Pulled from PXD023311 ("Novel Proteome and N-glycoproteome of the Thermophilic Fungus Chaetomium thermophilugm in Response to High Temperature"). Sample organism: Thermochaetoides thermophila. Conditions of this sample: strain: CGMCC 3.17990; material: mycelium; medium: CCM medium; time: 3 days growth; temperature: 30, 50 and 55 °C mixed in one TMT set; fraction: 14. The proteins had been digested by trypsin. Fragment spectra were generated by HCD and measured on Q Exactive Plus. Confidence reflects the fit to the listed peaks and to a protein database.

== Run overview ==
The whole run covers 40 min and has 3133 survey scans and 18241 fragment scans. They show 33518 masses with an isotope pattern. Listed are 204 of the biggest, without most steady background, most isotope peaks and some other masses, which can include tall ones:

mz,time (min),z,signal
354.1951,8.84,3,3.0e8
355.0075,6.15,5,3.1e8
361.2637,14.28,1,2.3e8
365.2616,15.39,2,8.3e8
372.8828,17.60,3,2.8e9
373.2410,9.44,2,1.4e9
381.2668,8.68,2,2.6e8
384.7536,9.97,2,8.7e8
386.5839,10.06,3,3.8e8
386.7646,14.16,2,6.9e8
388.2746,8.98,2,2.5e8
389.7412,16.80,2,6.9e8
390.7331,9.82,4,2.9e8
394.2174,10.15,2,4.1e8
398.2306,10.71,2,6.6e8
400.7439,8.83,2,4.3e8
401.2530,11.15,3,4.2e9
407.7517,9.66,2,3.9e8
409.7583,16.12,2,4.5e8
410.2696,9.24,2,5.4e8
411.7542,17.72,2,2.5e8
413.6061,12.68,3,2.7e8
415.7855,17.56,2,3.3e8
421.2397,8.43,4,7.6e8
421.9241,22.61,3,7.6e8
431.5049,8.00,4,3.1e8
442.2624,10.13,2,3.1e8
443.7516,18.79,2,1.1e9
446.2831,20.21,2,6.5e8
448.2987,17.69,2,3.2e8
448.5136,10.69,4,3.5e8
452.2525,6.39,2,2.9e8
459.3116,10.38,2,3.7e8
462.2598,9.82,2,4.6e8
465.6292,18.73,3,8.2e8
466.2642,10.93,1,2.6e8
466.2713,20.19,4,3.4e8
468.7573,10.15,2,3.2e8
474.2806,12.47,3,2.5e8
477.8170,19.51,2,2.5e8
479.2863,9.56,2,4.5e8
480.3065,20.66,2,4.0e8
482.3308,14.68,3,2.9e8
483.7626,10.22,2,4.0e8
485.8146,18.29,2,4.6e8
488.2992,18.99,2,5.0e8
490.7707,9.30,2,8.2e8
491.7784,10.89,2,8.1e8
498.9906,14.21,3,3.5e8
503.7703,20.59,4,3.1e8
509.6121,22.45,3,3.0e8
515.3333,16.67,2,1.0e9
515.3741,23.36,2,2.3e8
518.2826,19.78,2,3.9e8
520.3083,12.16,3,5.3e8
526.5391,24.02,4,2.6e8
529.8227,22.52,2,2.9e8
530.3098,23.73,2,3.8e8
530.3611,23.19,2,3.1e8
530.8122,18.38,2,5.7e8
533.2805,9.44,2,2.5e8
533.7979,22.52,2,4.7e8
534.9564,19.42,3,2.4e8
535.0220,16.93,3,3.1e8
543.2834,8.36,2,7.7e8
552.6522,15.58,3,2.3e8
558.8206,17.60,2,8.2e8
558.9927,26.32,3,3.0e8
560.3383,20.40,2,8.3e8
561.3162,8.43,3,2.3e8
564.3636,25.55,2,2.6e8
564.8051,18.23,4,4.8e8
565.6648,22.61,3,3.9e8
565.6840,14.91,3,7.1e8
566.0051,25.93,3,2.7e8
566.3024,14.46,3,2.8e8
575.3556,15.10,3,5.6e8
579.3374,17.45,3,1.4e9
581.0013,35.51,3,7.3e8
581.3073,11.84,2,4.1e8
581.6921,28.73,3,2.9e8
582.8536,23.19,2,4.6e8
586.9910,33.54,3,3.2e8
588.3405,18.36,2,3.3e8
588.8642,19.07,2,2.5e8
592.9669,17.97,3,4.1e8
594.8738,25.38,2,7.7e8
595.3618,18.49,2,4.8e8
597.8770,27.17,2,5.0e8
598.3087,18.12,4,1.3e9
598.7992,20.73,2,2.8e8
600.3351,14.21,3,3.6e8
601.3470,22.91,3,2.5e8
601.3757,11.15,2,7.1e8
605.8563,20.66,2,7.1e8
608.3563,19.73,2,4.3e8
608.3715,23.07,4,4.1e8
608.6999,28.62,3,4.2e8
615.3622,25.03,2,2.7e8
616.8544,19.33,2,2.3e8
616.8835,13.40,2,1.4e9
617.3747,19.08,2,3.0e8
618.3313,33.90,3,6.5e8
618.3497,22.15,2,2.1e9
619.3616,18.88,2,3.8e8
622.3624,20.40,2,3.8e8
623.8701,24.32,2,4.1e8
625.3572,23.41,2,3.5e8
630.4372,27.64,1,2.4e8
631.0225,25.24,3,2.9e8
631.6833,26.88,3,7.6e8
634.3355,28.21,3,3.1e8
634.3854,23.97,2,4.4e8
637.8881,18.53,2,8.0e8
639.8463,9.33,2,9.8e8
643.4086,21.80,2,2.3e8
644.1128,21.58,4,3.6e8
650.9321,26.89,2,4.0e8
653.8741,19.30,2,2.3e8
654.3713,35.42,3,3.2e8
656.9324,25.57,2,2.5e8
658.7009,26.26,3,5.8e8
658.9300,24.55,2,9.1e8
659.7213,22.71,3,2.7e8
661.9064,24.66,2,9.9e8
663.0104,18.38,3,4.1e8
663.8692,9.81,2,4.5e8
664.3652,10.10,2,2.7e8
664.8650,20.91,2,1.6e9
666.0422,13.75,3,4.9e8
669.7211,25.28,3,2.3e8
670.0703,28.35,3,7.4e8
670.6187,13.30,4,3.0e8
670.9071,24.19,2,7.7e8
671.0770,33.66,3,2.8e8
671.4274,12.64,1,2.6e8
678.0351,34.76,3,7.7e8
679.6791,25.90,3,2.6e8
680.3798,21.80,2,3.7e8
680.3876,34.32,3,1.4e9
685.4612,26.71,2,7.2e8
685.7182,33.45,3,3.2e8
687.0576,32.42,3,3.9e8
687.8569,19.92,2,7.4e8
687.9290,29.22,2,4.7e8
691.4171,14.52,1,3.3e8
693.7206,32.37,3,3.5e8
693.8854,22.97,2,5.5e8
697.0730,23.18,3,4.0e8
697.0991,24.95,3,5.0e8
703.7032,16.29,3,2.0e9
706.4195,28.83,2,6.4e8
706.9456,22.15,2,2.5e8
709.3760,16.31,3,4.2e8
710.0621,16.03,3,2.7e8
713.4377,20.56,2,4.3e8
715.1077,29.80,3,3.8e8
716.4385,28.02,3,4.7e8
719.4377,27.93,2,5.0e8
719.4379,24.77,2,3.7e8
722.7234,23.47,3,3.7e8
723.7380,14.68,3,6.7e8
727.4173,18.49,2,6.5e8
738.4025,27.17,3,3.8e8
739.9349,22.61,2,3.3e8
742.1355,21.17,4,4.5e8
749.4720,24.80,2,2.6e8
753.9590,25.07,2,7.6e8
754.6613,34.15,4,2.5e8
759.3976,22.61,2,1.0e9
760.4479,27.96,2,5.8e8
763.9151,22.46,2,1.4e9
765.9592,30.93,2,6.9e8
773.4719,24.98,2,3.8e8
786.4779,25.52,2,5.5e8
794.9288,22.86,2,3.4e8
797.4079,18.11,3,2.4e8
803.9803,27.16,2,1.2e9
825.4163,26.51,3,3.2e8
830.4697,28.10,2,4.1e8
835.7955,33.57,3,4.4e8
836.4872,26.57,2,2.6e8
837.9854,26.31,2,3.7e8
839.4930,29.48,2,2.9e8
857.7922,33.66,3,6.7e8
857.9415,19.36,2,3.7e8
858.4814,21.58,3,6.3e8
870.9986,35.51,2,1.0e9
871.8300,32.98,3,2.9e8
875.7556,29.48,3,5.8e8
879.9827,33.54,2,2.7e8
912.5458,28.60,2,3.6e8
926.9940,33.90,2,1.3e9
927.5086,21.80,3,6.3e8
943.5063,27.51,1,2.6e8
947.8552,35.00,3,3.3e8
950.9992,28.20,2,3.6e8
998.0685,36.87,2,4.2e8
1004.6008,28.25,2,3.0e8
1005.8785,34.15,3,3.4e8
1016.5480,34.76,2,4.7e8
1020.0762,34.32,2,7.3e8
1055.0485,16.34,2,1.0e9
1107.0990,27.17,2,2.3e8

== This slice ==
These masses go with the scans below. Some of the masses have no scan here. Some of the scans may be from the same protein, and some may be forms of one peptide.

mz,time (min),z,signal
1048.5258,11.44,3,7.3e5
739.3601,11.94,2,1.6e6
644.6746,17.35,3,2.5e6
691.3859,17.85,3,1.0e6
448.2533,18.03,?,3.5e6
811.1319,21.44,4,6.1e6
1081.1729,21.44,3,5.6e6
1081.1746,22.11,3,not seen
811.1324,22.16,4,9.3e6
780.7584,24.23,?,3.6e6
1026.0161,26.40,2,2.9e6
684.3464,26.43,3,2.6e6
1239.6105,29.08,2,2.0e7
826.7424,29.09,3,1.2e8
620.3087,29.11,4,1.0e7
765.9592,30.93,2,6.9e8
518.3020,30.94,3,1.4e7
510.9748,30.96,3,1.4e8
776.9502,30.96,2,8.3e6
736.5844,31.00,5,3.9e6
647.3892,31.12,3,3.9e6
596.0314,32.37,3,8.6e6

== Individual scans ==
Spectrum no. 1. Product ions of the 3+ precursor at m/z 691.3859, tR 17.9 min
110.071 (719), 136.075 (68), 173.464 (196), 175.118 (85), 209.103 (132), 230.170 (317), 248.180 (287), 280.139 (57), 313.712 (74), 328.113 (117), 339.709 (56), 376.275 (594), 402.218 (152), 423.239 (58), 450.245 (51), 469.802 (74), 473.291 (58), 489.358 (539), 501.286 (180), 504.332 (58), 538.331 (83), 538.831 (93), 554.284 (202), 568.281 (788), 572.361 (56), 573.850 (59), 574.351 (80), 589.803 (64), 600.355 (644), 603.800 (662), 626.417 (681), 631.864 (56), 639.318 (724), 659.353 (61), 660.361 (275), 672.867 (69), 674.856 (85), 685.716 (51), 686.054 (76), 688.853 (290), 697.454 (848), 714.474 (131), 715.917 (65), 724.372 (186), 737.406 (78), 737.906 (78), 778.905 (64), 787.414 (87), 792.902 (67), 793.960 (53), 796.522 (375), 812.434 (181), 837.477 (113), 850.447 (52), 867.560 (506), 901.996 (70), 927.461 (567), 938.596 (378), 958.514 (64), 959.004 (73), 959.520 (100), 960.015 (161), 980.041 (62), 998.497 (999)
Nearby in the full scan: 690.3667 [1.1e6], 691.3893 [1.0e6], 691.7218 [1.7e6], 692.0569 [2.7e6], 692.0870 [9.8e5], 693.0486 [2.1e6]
Possible identities: {"(tmt)-GDVVPNDAHAAVAHLK(tmt)": 0.90}
Source protein: Tubulin alpha chain (CTHT_0015250, G0S1Y1, Chaetomium thermophilum)
Assignments:
697.454,y4
110.071,imm H
626.417,y3
600.355,b4
376.275,y1
489.358,y2
867.560,y6
938.596,y7
796.522,y5
230.170,whole tag
501.286,b3
402.218,b2
209.103,internal-AH
538.831,y8++ isotope
538.331,y8++
574.351,y9++ isotope
686.054,p-NH3+++ isotope
469.802,y7++
313.712,y3++
573.850,y9++
473.291,a3
280.139,internal-AHA
572.361,a4
685.716,p-NH3+++

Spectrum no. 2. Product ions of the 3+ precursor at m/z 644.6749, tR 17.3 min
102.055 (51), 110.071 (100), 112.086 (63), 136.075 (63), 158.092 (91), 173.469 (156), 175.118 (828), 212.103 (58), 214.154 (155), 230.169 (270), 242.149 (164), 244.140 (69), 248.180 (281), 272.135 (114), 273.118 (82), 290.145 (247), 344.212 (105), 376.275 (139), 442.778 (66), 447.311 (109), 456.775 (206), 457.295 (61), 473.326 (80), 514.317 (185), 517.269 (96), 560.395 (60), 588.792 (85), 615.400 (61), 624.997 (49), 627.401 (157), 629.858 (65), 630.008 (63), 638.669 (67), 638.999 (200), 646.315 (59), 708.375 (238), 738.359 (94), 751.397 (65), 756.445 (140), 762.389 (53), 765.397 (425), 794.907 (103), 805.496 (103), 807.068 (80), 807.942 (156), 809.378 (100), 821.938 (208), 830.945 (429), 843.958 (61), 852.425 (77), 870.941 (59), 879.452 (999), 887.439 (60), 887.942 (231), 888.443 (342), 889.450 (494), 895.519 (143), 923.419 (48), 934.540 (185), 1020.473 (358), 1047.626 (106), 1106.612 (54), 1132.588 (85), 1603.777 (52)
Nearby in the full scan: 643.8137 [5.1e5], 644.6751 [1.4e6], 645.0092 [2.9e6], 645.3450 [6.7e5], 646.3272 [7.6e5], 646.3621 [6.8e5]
Possible identities: {"(tmt)-NLGLERPNYENLN(deam)R": 0.99}
Source protein: Tubulin alpha chain (CTHT_0015250, G0S1Y1, Chaetomium thermophilum)
Assignments:
879.452,b13++
175.118,y1
765.397,b11++
1020.473,y8
230.169,whole tag
290.145,y2
708.375,b10++
821.938,b12++
456.775,b6++
638.999,p-NH3+++
514.317,b3
627.401,b4
895.519,b6-NH3
756.445,b5
272.135,y2-H2O
344.212,b1
794.907,y13++
809.378,y6
517.269,y4
738.359,y12++
158.092,y1-NH3
588.792,y9++
273.118,y2-NH3
638.669,p-H2O+++
136.075,imm Y
112.086,imm R-NH3
457.295,b2
646.315,y5
870.941,b13-NH3++
212.103,internal-PN
1106.612,b8-NH3
102.055,imm E
923.419,y7

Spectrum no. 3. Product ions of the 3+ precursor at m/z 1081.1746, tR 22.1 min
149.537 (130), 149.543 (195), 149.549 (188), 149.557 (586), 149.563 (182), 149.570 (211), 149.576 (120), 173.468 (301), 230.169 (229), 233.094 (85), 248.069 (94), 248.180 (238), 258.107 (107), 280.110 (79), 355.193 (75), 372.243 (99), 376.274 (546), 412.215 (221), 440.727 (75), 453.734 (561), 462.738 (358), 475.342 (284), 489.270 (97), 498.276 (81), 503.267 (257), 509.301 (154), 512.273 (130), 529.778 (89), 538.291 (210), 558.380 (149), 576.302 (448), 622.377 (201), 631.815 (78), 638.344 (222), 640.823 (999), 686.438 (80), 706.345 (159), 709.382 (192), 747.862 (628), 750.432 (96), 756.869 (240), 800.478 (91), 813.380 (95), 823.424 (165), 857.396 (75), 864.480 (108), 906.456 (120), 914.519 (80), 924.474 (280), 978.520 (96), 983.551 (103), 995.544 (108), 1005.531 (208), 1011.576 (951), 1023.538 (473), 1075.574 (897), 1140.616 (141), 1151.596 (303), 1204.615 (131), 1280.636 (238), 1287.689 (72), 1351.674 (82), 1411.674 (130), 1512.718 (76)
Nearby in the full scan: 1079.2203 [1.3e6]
Possible identities: {"(tmt)-AAHEANTVQEMTMSC(cam)FEPNNQM(ox)VK(tmt)": 0.99}
Source protein: Tubulin alpha chain (CTHT_0015250, G0S1Y1, Chaetomium thermophilum)
Assignments:
640.823,b10++
1011.576,y7-CH4SO
1075.574,y7
747.862,b12-H2O++
453.734,b7-H2O++
376.274,y1
1023.538,b8
576.302,b9++
462.738,b7++
1151.596,b9
475.342,y2
924.474,b7
503.267,b8-H2O++
756.869,b12++
1280.636,b10
230.169,whole tag
638.344,b4
412.215,b6++
538.291,y7++
1005.531,b8-H2O
622.377,y3
709.382,b5
823.424,b6
706.345,b11++
509.301,b3
558.380,y3-CH4SO
1140.616,y8-CH4SO
1204.615,y8
512.273,b8++
1411.674,b11
906.456,b7-H2O
864.480,y5
995.544,a8
258.107,internal-QE
372.243,b2
978.520,y6
750.432,y4
813.380,b13-H2O++
248.069,internal-SC(cam)
800.478,y5-CH4SO
529.778,y7-NH3++
233.094,internal-MT
1351.674,y9
686.438,y4-CH4SO
914.519,y6-CH4SO
631.815,b10-H2O++
1512.718,b12
857.396,b14-NH3++
355.193,b5++
1287.689,y9-CH4SO

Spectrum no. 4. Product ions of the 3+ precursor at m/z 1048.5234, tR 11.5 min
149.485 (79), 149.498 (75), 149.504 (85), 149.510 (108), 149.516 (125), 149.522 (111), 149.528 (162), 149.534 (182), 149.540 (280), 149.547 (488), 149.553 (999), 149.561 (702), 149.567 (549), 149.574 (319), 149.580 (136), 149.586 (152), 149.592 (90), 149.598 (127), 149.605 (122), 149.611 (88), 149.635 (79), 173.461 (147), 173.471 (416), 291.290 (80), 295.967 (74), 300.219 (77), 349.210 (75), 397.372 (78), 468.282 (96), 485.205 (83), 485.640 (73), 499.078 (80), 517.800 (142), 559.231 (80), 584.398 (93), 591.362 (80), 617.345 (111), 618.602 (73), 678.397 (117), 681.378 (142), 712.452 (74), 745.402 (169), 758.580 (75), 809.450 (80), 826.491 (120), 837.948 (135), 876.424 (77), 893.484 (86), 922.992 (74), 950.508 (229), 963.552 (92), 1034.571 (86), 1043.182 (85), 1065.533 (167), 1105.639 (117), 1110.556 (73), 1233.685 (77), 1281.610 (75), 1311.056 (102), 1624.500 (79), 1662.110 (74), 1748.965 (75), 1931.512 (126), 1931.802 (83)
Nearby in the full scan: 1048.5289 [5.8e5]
Possible identities: {"(tmt)-ILQQNHAAQQQGQSTSEN(deam)GSQSSGAK(tmt)": 0.90}
Source protein: Uncharacterized protein (CTHT_0051490, G0SDE4, Chaetomium thermophilum)
Assignments:
950.508,y8
745.402,b11++
1065.533,y9
517.800,b7++
681.378,b10++
837.948,b13++
826.491,b5
678.397,y5
1105.639,b8
617.345,b9++
584.398,b3
963.552,b6
893.484,y7
591.362,y4
1233.685,b9
1281.610,y11
712.452,b4
922.992,b15-H2O++

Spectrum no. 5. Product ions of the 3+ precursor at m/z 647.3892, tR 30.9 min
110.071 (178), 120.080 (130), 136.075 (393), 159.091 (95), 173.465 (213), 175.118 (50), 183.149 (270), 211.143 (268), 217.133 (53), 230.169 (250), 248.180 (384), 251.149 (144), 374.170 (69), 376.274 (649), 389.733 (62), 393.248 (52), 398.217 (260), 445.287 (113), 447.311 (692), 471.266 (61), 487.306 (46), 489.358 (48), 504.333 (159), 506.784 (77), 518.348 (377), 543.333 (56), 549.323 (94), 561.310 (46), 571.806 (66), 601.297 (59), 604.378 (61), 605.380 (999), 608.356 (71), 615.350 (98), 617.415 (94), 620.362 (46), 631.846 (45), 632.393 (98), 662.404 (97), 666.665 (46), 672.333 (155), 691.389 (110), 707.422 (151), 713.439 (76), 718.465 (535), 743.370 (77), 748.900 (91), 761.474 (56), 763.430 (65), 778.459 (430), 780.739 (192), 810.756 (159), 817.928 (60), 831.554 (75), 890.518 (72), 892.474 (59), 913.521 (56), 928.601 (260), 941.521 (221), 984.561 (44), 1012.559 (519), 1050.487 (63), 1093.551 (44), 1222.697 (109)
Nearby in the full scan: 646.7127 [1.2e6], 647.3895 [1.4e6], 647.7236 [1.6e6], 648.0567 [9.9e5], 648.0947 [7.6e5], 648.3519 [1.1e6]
Possible identities: {"IHFPLVAYAPIISAAK(tmt)": 0.99}
Source protein: Tubulin alpha chain (CTHT_0015250, G0S1Y1, Chaetomium thermophilum)
Assignments:
605.380,y4
447.311,y2
376.274,y1
718.465,y5
1012.559,b9
778.459,b7
136.075,imm Y
518.348,y3
183.149,internal-PL-CO
211.143,internal-PL
928.601,y7
398.217,b3
230.169,whole tag
941.521,b8
110.071,imm H
707.422,b6
251.149,b2
120.080,imm F
1222.697,b11
615.350,internal-PLVAYA
506.784,b9++
831.554,y6
608.356,b5
389.733,b7++
471.266,b8++
913.521,a8
984.561,a9

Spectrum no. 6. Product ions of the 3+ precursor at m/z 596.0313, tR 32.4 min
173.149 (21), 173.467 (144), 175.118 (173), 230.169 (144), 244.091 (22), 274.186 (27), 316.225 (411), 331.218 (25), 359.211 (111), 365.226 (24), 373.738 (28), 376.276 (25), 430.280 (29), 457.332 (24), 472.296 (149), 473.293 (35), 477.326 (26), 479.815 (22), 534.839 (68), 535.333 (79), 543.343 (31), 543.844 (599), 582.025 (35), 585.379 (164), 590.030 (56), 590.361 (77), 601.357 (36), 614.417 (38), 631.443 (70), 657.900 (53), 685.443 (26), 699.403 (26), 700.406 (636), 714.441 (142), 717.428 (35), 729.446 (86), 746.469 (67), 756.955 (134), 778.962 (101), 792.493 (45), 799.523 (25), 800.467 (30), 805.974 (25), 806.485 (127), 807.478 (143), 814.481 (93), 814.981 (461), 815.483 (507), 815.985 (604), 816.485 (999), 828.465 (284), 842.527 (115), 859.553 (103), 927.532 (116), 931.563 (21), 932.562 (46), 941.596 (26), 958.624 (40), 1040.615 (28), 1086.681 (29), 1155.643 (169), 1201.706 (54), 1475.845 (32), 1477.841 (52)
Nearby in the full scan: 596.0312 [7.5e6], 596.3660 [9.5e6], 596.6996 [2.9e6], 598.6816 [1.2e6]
Possible identities: {"(tmt)-ELIDQVLDK(tmt)VR": 0.99}
Source protein: Tubulin alpha chain (CTHT_0015250, G0S1Y1, Chaetomium thermophilum)
Assignments:
700.406,b4
543.844,y7++
316.225,y3++
828.465,b5
175.118,y1
1155.643,b8
585.379,b3
472.296,b2
230.169,whole tag
714.441,y10++
756.955,b9++
806.485,b10++
927.532,b6
842.527,y5-NH3
359.211,b1
859.553,y5
729.446,y4-NH3
535.333,y7-NH3++
590.361,p-NH3+++
631.443,y3
534.839,y7-H2O++
746.469,y4
590.030,p-H2O+++
1201.706,y8
657.900,y9++
958.624,y6
614.417,y3-NH3
601.357,y8++
473.293,internal-DK(tmt)
800.467,a5
430.280,y5++
1086.681,y7
373.738,y4++
1040.615,b7
274.186,y2
941.596,y6-NH3
685.443,internal-VLDK(tmt)
331.218,a1
457.332,internal-K(tmt)V
365.226,y4-NH3++
479.815,y6++
244.091,internal-DQ

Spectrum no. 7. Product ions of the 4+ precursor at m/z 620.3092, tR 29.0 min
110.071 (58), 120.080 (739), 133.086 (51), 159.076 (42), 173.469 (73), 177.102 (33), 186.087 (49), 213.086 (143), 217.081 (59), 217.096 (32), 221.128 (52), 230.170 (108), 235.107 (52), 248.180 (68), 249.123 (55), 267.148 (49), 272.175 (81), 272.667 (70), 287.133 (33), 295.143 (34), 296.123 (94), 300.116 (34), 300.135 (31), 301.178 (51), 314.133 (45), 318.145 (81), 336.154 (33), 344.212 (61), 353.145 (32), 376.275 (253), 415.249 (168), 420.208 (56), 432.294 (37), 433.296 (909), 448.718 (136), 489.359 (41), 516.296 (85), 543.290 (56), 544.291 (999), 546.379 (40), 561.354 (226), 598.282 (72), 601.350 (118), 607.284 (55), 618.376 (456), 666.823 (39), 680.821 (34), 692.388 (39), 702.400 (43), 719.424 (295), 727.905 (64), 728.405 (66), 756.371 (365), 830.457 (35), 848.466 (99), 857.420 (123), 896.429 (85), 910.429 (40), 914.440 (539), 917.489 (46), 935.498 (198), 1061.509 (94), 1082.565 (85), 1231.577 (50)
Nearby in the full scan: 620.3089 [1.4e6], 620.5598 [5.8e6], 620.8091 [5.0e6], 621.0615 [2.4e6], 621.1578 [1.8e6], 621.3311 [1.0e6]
Possible identities: {"(tmt)-NAEPDTGFSTFFSETGQGK(tmt)": 0.99}
Source protein: Tubulin alpha chain (CTHT_0015250, G0S1Y1, Chaetomium thermophilum)
Assignments:
544.291,b3
433.296,y2
120.080,imm F
914.440,b7
618.376,y4
756.371,b5
719.424,y5
376.275,y1
561.354,y3
935.498,y7
415.249,b2
213.086,internal-PD
857.420,b6
601.350,y4-NH3
230.170,whole tag
848.466,y6
296.123,internal-PDT-H2O
1061.509,b8
1082.565,y8
896.429,b7-H2O
516.296,a3
318.145,internal-FST-H2O
272.667,y3-NH3++
344.212,b1
217.081,internal-DT
249.123,internal-TF
221.128,internal-TF-CO
235.107,internal-FS
301.178,y4-NH3++
1231.577,b10-H2O
186.087,internal-GQ
267.148,internal-FF-CO
917.489,y7-H2O
314.133,internal-PDT
702.400,y5-NH3
159.076,internal-TG
910.429,y15-H2O++
830.457,y6-H2O
295.143,internal-FF
287.133,internal-TGQ
336.154,internal-FST
217.096,internal-FS-H2O

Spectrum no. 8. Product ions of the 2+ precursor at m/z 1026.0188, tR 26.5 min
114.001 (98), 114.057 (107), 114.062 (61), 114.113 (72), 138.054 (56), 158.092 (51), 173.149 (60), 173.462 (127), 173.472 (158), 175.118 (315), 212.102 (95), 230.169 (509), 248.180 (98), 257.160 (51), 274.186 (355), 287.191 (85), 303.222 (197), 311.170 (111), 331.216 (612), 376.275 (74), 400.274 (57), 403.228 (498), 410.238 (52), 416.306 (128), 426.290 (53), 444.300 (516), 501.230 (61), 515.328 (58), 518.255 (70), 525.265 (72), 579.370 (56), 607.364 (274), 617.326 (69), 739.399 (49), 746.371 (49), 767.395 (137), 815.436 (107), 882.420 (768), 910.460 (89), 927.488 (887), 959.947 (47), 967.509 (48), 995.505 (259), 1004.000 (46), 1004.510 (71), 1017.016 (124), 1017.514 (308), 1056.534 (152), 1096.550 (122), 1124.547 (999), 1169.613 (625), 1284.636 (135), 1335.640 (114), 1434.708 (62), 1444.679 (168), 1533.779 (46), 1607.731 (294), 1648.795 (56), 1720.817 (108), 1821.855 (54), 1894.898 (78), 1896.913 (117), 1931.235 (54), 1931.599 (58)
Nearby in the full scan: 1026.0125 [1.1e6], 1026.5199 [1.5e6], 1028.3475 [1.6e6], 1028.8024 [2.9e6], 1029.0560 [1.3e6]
Possible identities: {"(tmt)-TIYC(cam)DLEPNVVDEVR": 0.99}
Source protein: Tubulin alpha chain (CTHT_0015250, G0S1Y1, Chaetomium thermophilum)
Assignments:
1124.547,b7
927.488,y8
882.420,b5
1169.613,y10
331.216,b1
444.300,b2
230.169,whole tag
403.228,y3
274.186,y2
175.118,y1
1607.731,y13
607.364,b3
995.505,b6
303.222,a1
1444.679,y12
1056.534,y9
767.395,b4
1284.636,y11
416.306,a2
1017.016,p-H2O++
1096.550,a7
1335.640,b9
311.170,internal-PNV
1720.817,y14
212.102,internal-PN
910.460,y8-NH3
525.265,internal-PNVVD
518.255,y4
617.326,y5
1434.708,b10
501.230,y4-NH3
579.370,a3
1648.795,b12
426.290,b2-H2O
410.238,internal-PNVV
158.092,y1-NH3
257.160,y2-NH3
739.399,a4
967.509,a6
1533.779,b11

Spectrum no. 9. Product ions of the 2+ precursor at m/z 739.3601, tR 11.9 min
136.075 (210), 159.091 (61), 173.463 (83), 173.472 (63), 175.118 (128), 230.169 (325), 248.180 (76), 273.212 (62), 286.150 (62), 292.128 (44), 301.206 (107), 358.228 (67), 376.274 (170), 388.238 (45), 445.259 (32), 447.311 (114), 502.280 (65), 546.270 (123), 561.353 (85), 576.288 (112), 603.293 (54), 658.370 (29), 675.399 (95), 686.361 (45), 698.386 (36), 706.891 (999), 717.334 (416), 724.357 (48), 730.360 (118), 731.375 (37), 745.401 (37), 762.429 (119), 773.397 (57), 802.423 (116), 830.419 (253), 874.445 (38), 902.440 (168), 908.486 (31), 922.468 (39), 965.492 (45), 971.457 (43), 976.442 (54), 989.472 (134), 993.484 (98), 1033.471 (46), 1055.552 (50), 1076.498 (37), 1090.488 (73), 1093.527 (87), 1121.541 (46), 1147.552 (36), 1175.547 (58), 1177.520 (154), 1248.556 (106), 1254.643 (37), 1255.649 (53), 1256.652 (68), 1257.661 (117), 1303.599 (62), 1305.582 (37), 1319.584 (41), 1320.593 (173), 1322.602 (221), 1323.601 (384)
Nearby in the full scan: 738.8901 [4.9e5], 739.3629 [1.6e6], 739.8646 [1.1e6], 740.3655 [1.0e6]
Possible identities: {"(tmt)-ASGGPSSESWQR": 0.99}
Source protein: DUF1746 domain-containing protein (CTHT_0009400, G0S0B2, Chaetomium thermophilum)
Assignments:
230.169,whole tag
902.440,b8
1177.520,y11
989.472,b9
175.118,y1
730.360,p-H2O++
576.288,y4
301.206,b1
1090.488,y10
502.280,b4
286.150,y2-NH3
1303.599,b11
273.212,a1
159.091,imm W
1175.547,b10
773.397,b7
976.442,y8
1033.471,y9
388.238,b2
686.361,b6
971.457,b9-H2O
874.445,a8
745.401,a7
1147.552,a10
445.259,b3
658.370,a6

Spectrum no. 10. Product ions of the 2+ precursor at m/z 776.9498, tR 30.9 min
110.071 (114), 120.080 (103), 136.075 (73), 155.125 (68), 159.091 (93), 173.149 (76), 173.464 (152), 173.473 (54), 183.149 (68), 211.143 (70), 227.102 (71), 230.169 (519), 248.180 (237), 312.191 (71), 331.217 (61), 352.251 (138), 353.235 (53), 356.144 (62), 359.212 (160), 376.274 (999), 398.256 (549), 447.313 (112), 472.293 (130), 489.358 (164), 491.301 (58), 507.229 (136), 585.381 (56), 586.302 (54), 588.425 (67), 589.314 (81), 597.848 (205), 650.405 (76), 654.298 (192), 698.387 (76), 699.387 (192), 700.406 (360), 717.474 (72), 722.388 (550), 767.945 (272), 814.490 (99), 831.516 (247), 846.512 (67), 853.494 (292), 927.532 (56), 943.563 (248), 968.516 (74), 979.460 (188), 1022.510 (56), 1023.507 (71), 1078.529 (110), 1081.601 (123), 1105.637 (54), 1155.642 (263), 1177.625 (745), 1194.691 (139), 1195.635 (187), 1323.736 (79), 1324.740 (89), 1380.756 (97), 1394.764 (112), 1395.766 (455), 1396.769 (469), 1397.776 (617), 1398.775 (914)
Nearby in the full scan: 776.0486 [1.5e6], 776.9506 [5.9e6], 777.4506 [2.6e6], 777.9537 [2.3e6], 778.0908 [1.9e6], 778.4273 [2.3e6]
Relative to scan 6, the neutral mass is about 233.19 Da lighter. The peaks in common include scan 6's b1, b2, b3, b4 and b6. Moved by the same mass, divided by the ion's charge: scan 6's y7 to 853.494 (y5 here), y8 to 968.516 (y6 here), y10++ to 597.848 (y8++ here).
Possible identities: {"(tmt)-ELIDQVLDK(tmt) + a sodium ion in place of a proton (+21.982 Da) (site open)": 0.90}
Source protein: Tubulin alpha chain (CTHT_0015250, G0S1Y1, Chaetomium thermophilum)
Assignments:
376.274,y1
1177.625,b8
230.169,whole tag
700.406,b4
853.494,y5
767.945,p-H2O++
597.848,y8++
359.212,b1
1194.691,y8
472.293,b2
1081.601,y7
968.516,y6
331.217,a1
927.532,b6
585.381,b3

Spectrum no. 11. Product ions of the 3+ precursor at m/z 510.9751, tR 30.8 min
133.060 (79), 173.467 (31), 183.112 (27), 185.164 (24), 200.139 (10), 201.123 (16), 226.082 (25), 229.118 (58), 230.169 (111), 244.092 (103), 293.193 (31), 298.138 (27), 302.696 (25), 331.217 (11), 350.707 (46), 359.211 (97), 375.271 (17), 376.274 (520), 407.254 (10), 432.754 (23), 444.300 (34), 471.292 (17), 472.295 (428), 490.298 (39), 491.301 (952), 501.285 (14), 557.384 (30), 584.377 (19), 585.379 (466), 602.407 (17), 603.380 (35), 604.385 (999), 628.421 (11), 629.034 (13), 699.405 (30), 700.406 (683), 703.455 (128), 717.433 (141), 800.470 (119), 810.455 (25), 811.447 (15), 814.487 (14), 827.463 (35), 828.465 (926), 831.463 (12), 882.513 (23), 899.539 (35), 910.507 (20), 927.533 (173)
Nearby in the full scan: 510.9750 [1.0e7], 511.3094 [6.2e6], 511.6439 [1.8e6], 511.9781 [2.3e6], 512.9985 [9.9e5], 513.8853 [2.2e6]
Compared with scan 10, this peptide measures about 21.98 Da lighter. Shared peaks include that scan's b1, b2, b3, b4, b6 and y1.
Possible identities: {"(tmt)-ELIDQVLDK(tmt)": 0.99}
Source protein: Tubulin alpha chain (CTHT_0015250, G0S1Y1, Chaetomium thermophilum)
Assignments:
604.385,y3
491.301,y2
828.465,b5
700.406,b4
376.274,y1
585.379,b3
472.295,b2
927.533,b6
703.455,y4
800.470,a5
230.169,whole tag
244.092,internal-DQ
359.211,b1
229.118,internal-ID
899.539,a6
444.300,a2
557.384,a3
302.696,y3++
810.455,b5-H2O
910.507,b6-NH3
201.123,internal-ID-CO
814.487,y5-NH3
331.217,a1
407.254,y5-H2O++

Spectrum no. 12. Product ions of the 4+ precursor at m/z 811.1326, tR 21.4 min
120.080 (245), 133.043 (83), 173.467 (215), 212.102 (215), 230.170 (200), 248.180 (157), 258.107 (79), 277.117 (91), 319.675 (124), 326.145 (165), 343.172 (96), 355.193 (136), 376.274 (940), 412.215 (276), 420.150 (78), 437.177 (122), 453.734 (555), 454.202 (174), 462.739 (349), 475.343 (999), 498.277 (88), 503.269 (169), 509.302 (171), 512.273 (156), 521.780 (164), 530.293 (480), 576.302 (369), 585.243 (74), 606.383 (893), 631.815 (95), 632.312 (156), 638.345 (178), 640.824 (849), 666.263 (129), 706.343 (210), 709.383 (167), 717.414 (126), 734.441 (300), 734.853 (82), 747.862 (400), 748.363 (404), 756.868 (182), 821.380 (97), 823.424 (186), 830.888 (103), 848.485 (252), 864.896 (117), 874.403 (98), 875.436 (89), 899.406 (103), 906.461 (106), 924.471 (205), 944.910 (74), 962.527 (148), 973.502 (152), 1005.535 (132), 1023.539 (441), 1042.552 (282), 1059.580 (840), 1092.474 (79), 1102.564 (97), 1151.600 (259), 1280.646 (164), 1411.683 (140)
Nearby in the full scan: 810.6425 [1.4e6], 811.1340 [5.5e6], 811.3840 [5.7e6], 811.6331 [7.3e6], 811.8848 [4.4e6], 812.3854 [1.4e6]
Same neutral mass as scan 3, in a different charge state. A modification may sit on another residue here, which would move the fragments between the two sites. Recurring here: that scan's b9++, b10, b10++, b11, b11++, b12++, y1 and y2.
Possible identities: {"(tmt)-AAHEANTVQEMTM(ox)SC(cam)FEPNNQMVK(tmt)": 0.99}
Source protein: Tubulin alpha chain (CTHT_0015250, G0S1Y1, Chaetomium thermophilum)
Assignments:
475.343,y2
376.274,y1
606.383,y3
640.824,b10++
1059.580,y7
453.734,b7-H2O++
530.293,y7++
1023.539,b8
748.363,y10++
747.862,b12-H2O++
576.302,b9++
462.739,b7++
734.441,y4
1042.552,y7-NH3
412.215,b6++
1151.600,b9
848.485,y5
120.080,imm F
212.102,internal-PN
706.343,b11++
924.471,b7
230.170,whole tag
823.424,b6
756.868,b12++
638.345,b4
454.202,internal-PNNQ
509.302,b3
503.269,b8-H2O++
709.383,b5
326.145,internal-PNN
521.780,y7-NH3++
1280.646,b10
632.312,b10-NH3++
512.273,b8++
962.527,y6
1411.683,b11
355.193,b5++
1005.535,b8-H2O
717.414,y4-NH3
319.675,b4++
864.896,b14-H2O++
906.461,b7-H2O
821.380,b13-H2O++
631.815,b10-H2O++
277.117,internal-FE
133.043,imm C(cam)
258.107,internal-QE
944.910,b15-H2O++
585.243,internal-PNNQM

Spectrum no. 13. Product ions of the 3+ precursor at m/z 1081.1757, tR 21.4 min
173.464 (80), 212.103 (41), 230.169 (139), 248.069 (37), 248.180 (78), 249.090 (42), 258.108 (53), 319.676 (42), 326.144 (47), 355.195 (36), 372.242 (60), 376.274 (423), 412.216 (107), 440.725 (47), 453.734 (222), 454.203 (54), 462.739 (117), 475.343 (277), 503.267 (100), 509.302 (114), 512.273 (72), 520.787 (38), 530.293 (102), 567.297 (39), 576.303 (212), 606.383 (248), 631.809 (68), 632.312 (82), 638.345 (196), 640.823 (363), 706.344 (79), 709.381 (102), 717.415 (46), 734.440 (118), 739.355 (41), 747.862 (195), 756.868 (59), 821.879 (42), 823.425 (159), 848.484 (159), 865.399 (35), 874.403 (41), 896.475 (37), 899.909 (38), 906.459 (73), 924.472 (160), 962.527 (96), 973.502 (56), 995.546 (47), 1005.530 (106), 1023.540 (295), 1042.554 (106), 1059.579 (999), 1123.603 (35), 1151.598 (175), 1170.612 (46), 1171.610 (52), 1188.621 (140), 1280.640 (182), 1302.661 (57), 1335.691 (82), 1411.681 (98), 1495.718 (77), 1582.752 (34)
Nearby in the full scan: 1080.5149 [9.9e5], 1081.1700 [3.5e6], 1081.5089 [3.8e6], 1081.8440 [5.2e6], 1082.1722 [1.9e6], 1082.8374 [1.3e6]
The same precursor as scan 3. A modification may sit on another residue here, which would move the fragments between the two sites. Recurring here: scan 3's b9++, b10, b10++, b11, b11++, b12++, y1 and y2.
Possible identities: {"(tmt)-AAHEANTVQEMTM(ox)SC(cam)FEPNNQMVK(tmt)": 0.99}
Source protein: Tubulin alpha chain (CTHT_0015250, G0S1Y1, Chaetomium thermophilum)
Assignments:
1059.579,y7
376.274,y1
640.823,b10++
1023.540,b8
475.343,y2
606.383,y3
453.734,b7-H2O++
576.303,b9++
638.345,b4
747.862,b12-H2O++
1280.640,b10
1151.598,b9
924.472,b7
848.484,y5
823.425,b6
1188.621,y8
230.169,whole tag
734.440,y4
462.739,b7++
509.302,b3
412.216,b6++
1005.530,b8-H2O
1042.554,y7-NH3
709.381,b5
530.293,y7++
503.267,b8-H2O++
1411.681,b11
962.527,y6
1335.691,y9
632.312,b10-NH3++
706.344,b11++
1495.718,y10
906.459,b7-H2O
512.273,b8++
372.242,b2
756.868,b12++
454.203,internal-PNNQ
258.108,internal-QE
1171.610,y8-H2O isotope
326.144,internal-PNN
995.546,a8
717.415,y4-NH3
1170.612,y8-H2O
821.879,b13-NH3++
319.676,b4++
249.090,internal-TM(ox)
739.355,y10-H2O++
212.103,internal-PN
567.297,b9-H2O++
248.069,internal-SC(cam)
896.475,a7
355.195,b5++
865.399,y12++
1123.603,a9
1582.752,y11

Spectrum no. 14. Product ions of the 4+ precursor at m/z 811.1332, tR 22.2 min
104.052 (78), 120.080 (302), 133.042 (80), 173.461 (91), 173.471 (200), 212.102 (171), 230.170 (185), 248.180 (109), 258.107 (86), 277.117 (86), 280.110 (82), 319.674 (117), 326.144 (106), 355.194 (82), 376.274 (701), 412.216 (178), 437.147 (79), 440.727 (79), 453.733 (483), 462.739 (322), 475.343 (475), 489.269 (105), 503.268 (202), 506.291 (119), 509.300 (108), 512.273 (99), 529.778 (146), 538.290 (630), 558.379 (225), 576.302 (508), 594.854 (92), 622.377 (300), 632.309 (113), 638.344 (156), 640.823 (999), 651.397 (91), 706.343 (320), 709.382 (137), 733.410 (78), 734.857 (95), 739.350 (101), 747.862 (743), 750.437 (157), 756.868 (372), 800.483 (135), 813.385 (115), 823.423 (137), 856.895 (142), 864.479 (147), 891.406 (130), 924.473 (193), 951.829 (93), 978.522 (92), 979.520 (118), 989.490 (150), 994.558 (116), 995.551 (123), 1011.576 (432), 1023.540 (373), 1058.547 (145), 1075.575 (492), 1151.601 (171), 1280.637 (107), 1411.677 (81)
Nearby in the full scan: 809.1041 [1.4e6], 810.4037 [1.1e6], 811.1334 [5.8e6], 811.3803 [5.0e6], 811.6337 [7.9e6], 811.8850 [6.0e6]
The same neutral mass as scan 13, in a different charge state. A modification may sit on another residue here, which would move the fragments between the two sites. Recurring here: scan 13's b9++, b10, b10++, b11, b11++, b12++, y1 and y2.
Possible identities: {"(tmt)-AAHEANTVQEMTMSC(cam)FEPNNQM(ox)VK(tmt)": 0.99}
Source protein: Tubulin alpha chain (CTHT_0015250, G0S1Y1, Chaetomium thermophilum)
Assignments:
640.823,b10++
747.862,b12-H2O++
376.274,y1
538.290,y7++
576.302,b9++
1075.575,y7
453.733,b7-H2O++
475.343,y2
1011.576,y7-CH4SO
1023.540,b8
756.868,b12++
462.739,b7++
706.343,b11++
120.080,imm F
622.377,y3
558.379,y3-CH4SO
503.268,b8-H2O++
924.473,b7
230.170,whole tag
412.216,b6++
212.102,internal-PN
1151.601,b9
750.437,y4
638.344,b4
864.479,y5
529.778,y7-NH3++
1058.547,y7-NH3
856.895,b14-H2O++
823.423,b6
709.382,b5
800.483,y5-CH4SO
995.551,a8
506.291,y7-CH4SO++
319.674,b4++
813.385,b13-H2O++
632.309,b10-NH3++
509.300,b3
1280.637,b10
326.144,internal-PNN
512.273,b8++
978.522,y6
277.117,internal-FE
258.107,internal-QE
355.194,b5++
1411.677,b11
133.042,imm C(cam)
437.147,internal-C(cam)FE
104.052,imm M
733.410,y4-NH3

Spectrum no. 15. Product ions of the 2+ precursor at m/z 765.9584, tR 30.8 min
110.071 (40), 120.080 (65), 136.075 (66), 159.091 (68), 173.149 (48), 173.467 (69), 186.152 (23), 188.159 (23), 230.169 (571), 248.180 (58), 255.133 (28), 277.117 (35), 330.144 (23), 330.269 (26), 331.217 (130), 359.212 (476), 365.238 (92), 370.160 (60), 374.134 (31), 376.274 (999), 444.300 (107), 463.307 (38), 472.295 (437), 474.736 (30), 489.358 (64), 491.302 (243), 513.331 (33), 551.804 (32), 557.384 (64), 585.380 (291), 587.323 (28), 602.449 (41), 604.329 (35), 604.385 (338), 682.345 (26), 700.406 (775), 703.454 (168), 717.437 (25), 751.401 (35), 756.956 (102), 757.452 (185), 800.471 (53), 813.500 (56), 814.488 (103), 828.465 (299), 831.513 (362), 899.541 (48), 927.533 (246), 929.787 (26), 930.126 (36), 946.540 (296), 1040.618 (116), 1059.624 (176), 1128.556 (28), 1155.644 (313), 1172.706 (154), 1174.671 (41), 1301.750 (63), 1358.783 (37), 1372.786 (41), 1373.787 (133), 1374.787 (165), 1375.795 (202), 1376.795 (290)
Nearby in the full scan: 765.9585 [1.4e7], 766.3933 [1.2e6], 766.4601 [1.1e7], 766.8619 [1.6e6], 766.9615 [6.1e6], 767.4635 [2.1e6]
Same neutral mass as scan 11, at another charge and at about the same time. Shared peaks include scan 11's b3, b4, b5, b6, y1, y2, y3 and y4.
Possible identities: {"(tmt)-ELIDQVLDK(tmt)": 0.99}
Source protein: Tubulin alpha chain (CTHT_0015250, G0S1Y1, Chaetomium thermophilum)
Assignments:
376.274,y1
700.406,b4
230.169,whole tag
359.212,b1
472.295,b2
831.513,y5
604.385,y3
1155.644,b8
828.465,b5
946.540,y6
585.380,b3
927.533,b6
491.302,y2
757.452,p-NH3++
1059.624,y7
703.454,y4
1172.706,y8
331.217,a1
1040.618,b7
444.300,a2
814.488,y5-NH3
756.956,p-H2O++
557.384,a3
813.500,y5-H2O
800.471,a5
899.541,a6

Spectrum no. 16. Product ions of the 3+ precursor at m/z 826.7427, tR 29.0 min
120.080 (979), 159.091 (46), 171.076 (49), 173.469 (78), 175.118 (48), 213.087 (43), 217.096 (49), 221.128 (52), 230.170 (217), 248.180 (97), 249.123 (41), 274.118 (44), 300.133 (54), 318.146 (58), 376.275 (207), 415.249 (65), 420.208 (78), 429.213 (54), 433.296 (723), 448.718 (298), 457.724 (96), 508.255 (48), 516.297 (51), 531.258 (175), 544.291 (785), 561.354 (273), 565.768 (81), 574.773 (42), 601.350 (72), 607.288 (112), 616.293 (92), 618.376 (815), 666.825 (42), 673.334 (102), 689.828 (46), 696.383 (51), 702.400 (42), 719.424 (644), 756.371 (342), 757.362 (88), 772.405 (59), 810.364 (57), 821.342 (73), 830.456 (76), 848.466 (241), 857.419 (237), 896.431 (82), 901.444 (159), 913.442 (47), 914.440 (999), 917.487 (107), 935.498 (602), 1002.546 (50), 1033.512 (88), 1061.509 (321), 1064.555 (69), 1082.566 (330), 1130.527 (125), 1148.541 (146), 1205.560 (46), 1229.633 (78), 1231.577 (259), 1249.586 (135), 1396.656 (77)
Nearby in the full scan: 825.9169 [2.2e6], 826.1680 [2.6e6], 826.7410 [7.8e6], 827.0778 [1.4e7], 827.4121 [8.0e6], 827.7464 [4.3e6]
Same neutral mass as scan 7, at another charge and at about the same time. Recurring here: that scan's y1, y2, y3, y4, y5, y6, y7 and y8.
Possible identities: {"(tmt)-NAEPDTGFSTFFSETGQGK(tmt)": 0.99}
Source protein: Tubulin alpha chain (CTHT_0015250, G0S1Y1, Chaetomium thermophilum)
Assignments:
914.440,b7
120.080,imm F
618.376,y4
544.291,b3
433.296,y2
719.424,y5
935.498,y7
756.371,b5
1082.566,y8
1061.509,b8
561.354,y3
1231.577,b10-H2O
848.466,y6
857.419,b6
230.170,whole tag
376.275,y1
1148.541,b9
1249.586,b10
1130.527,b9-H2O
917.487,y7-H2O
1033.512,a8
896.431,b7-H2O
1229.633,y9
1396.656,b11
830.456,y6-H2O
601.350,y4-NH3
1064.555,y8-H2O
415.249,b2
221.128,internal-TF-CO
516.297,a3
213.087,internal-PD
702.400,y5-NH3
249.123,internal-TF

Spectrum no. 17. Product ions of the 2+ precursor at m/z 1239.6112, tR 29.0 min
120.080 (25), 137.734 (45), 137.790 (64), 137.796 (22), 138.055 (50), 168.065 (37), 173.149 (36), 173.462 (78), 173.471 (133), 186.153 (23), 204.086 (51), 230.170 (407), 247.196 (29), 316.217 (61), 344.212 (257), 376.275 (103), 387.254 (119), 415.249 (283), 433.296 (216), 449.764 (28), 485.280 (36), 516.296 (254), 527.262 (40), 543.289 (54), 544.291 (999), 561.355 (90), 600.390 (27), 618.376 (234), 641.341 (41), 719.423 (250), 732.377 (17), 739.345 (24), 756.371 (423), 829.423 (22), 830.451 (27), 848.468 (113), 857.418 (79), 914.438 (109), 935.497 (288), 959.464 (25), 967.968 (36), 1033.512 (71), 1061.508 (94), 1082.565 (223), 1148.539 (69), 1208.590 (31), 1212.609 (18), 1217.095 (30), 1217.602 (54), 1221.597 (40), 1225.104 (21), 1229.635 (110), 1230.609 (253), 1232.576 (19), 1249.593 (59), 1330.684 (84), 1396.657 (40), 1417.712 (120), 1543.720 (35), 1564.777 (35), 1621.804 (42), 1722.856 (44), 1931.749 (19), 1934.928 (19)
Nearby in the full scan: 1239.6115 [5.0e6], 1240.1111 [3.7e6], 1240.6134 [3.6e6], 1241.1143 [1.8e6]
The same neutral mass as scan 7, at another charge and at about the same time. The peaks in common include scan 7's y1, y2, y3, y4, y5, y6, y7 and y8.
Possible identities: {"(tmt)-NAEPDTGFSTFFSETGQGK(tmt)": 0.99}
Source protein: Tubulin alpha chain (CTHT_0015250, G0S1Y1, Chaetomium thermophilum)
Assignments:
544.291,b3
756.371,b5
230.170,whole tag
935.497,y7
415.249,b2
344.212,b1
516.296,a3
1230.609,p-H2O++
719.423,y5
618.376,y4
1082.565,y8
433.296,y2
1417.712,y11
387.254,a2
848.468,y6
1229.635,y9
914.438,b7
376.275,y1
1061.508,b8
561.355,y3
1330.684,y10
857.418,b6
1033.512,a8
1148.539,b9
316.217,a1
1249.593,b10
1722.856,y14
1621.804,y13
641.341,b4
527.262,b3-NH3
1396.657,b11
1221.597,a10
967.968,y16++
1543.720,b12
1564.777,y12
830.451,y6-H2O
120.080,imm F
959.464,y16-NH3++
739.345,b5-NH3
829.423,a6
1934.928,y16
1212.609,y9-NH3

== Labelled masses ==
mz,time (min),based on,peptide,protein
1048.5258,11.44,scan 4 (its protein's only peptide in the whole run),(tmt)-ILQQNHAAQQQGQSTSEN(deam)GSQSSGAK(tmt),Uncharacterized protein (G0SDE4) (rests on one peptide)
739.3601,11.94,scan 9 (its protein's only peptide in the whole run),(tmt)-ASGGPSSESWQR,DUF1746 domain-containing protein (G0S0B2) (rests on one peptide)
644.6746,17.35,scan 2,(tmt)-NLGLERPNYENLN(deam)R,Tubulin alpha chain (G0S1Y1)
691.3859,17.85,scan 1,(tmt)-GDVVPNDAHAAVAHLK(tmt),Tubulin alpha chain (G0S1Y1)
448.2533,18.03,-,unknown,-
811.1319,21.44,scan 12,(tmt)-AAHEANTVQEMTM(ox)SC(cam)FEPNNQMVK(tmt),Tubulin alpha chain (G0S1Y1)
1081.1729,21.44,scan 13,(tmt)-AAHEANTVQEMTM(ox)SC(cam)FEPNNQMVK(tmt),Tubulin alpha chain (G0S1Y1)
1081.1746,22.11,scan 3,(tmt)-AAHEANTVQEMTMSC(cam)FEPNNQM(ox)VK(tmt),Tubulin alpha chain (G0S1Y1)
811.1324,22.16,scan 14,(tmt)-AAHEANTVQEMTMSC(cam)FEPNNQM(ox)VK(tmt),Tubulin alpha chain (G0S1Y1)
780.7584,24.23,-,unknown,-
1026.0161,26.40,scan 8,(tmt)-TIYC(cam)DLEPNVVDEVR,Tubulin alpha chain (G0S1Y1)
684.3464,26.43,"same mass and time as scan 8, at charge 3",(tmt)-TIYC(cam)DLEPNVVDEVR,Tubulin alpha chain (G0S1Y1)
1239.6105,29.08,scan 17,(tmt)-NAEPDTGFSTFFSETGQGK(tmt),Tubulin alpha chain (G0S1Y1)
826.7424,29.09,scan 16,(tmt)-NAEPDTGFSTFFSETGQGK(tmt),Tubulin alpha chain (G0S1Y1)
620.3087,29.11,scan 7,(tmt)-NAEPDTGFSTFFSETGQGK(tmt),Tubulin alpha chain (G0S1Y1)
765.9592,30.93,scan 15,(tmt)-ELIDQVLDK(tmt),Tubulin alpha chain (G0S1Y1)
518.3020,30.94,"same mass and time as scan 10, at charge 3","(tmt)-ELIDQVLDK(tmt) plus a sodium ion in place of a proton (+21.982 Da), site not determined",Tubulin alpha chain (G0S1Y1)
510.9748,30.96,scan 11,(tmt)-ELIDQVLDK(tmt),Tubulin alpha chain (G0S1Y1)
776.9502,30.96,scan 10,(tmt)-ELIDQVLDK(tmt) + a sodium ion in place of a proton (+21.982 Da) (site open),Tubulin alpha chain (G0S1Y1)
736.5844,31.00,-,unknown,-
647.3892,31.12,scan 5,IHFPLVAYAPIISAAK(tmt),Tubulin alpha chain (G0S1Y1)
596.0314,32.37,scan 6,(tmt)-ELIDQVLDK(tmt)VR,Tubulin alpha chain (G0S1Y1)

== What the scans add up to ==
- Scans 1, 2, 3, 5, 6, 7, 8, 10, 11, 12, 13, 14, 15, 16 and 17: 8 peptides of Tubulin alpha chain (CTHT_0015250, G0S1Y1, Chaetomium thermophilum). These scans cover residues 42-60, 65-79, 113-123, 216-229, 265-304 and 321-336 of its 449 residues.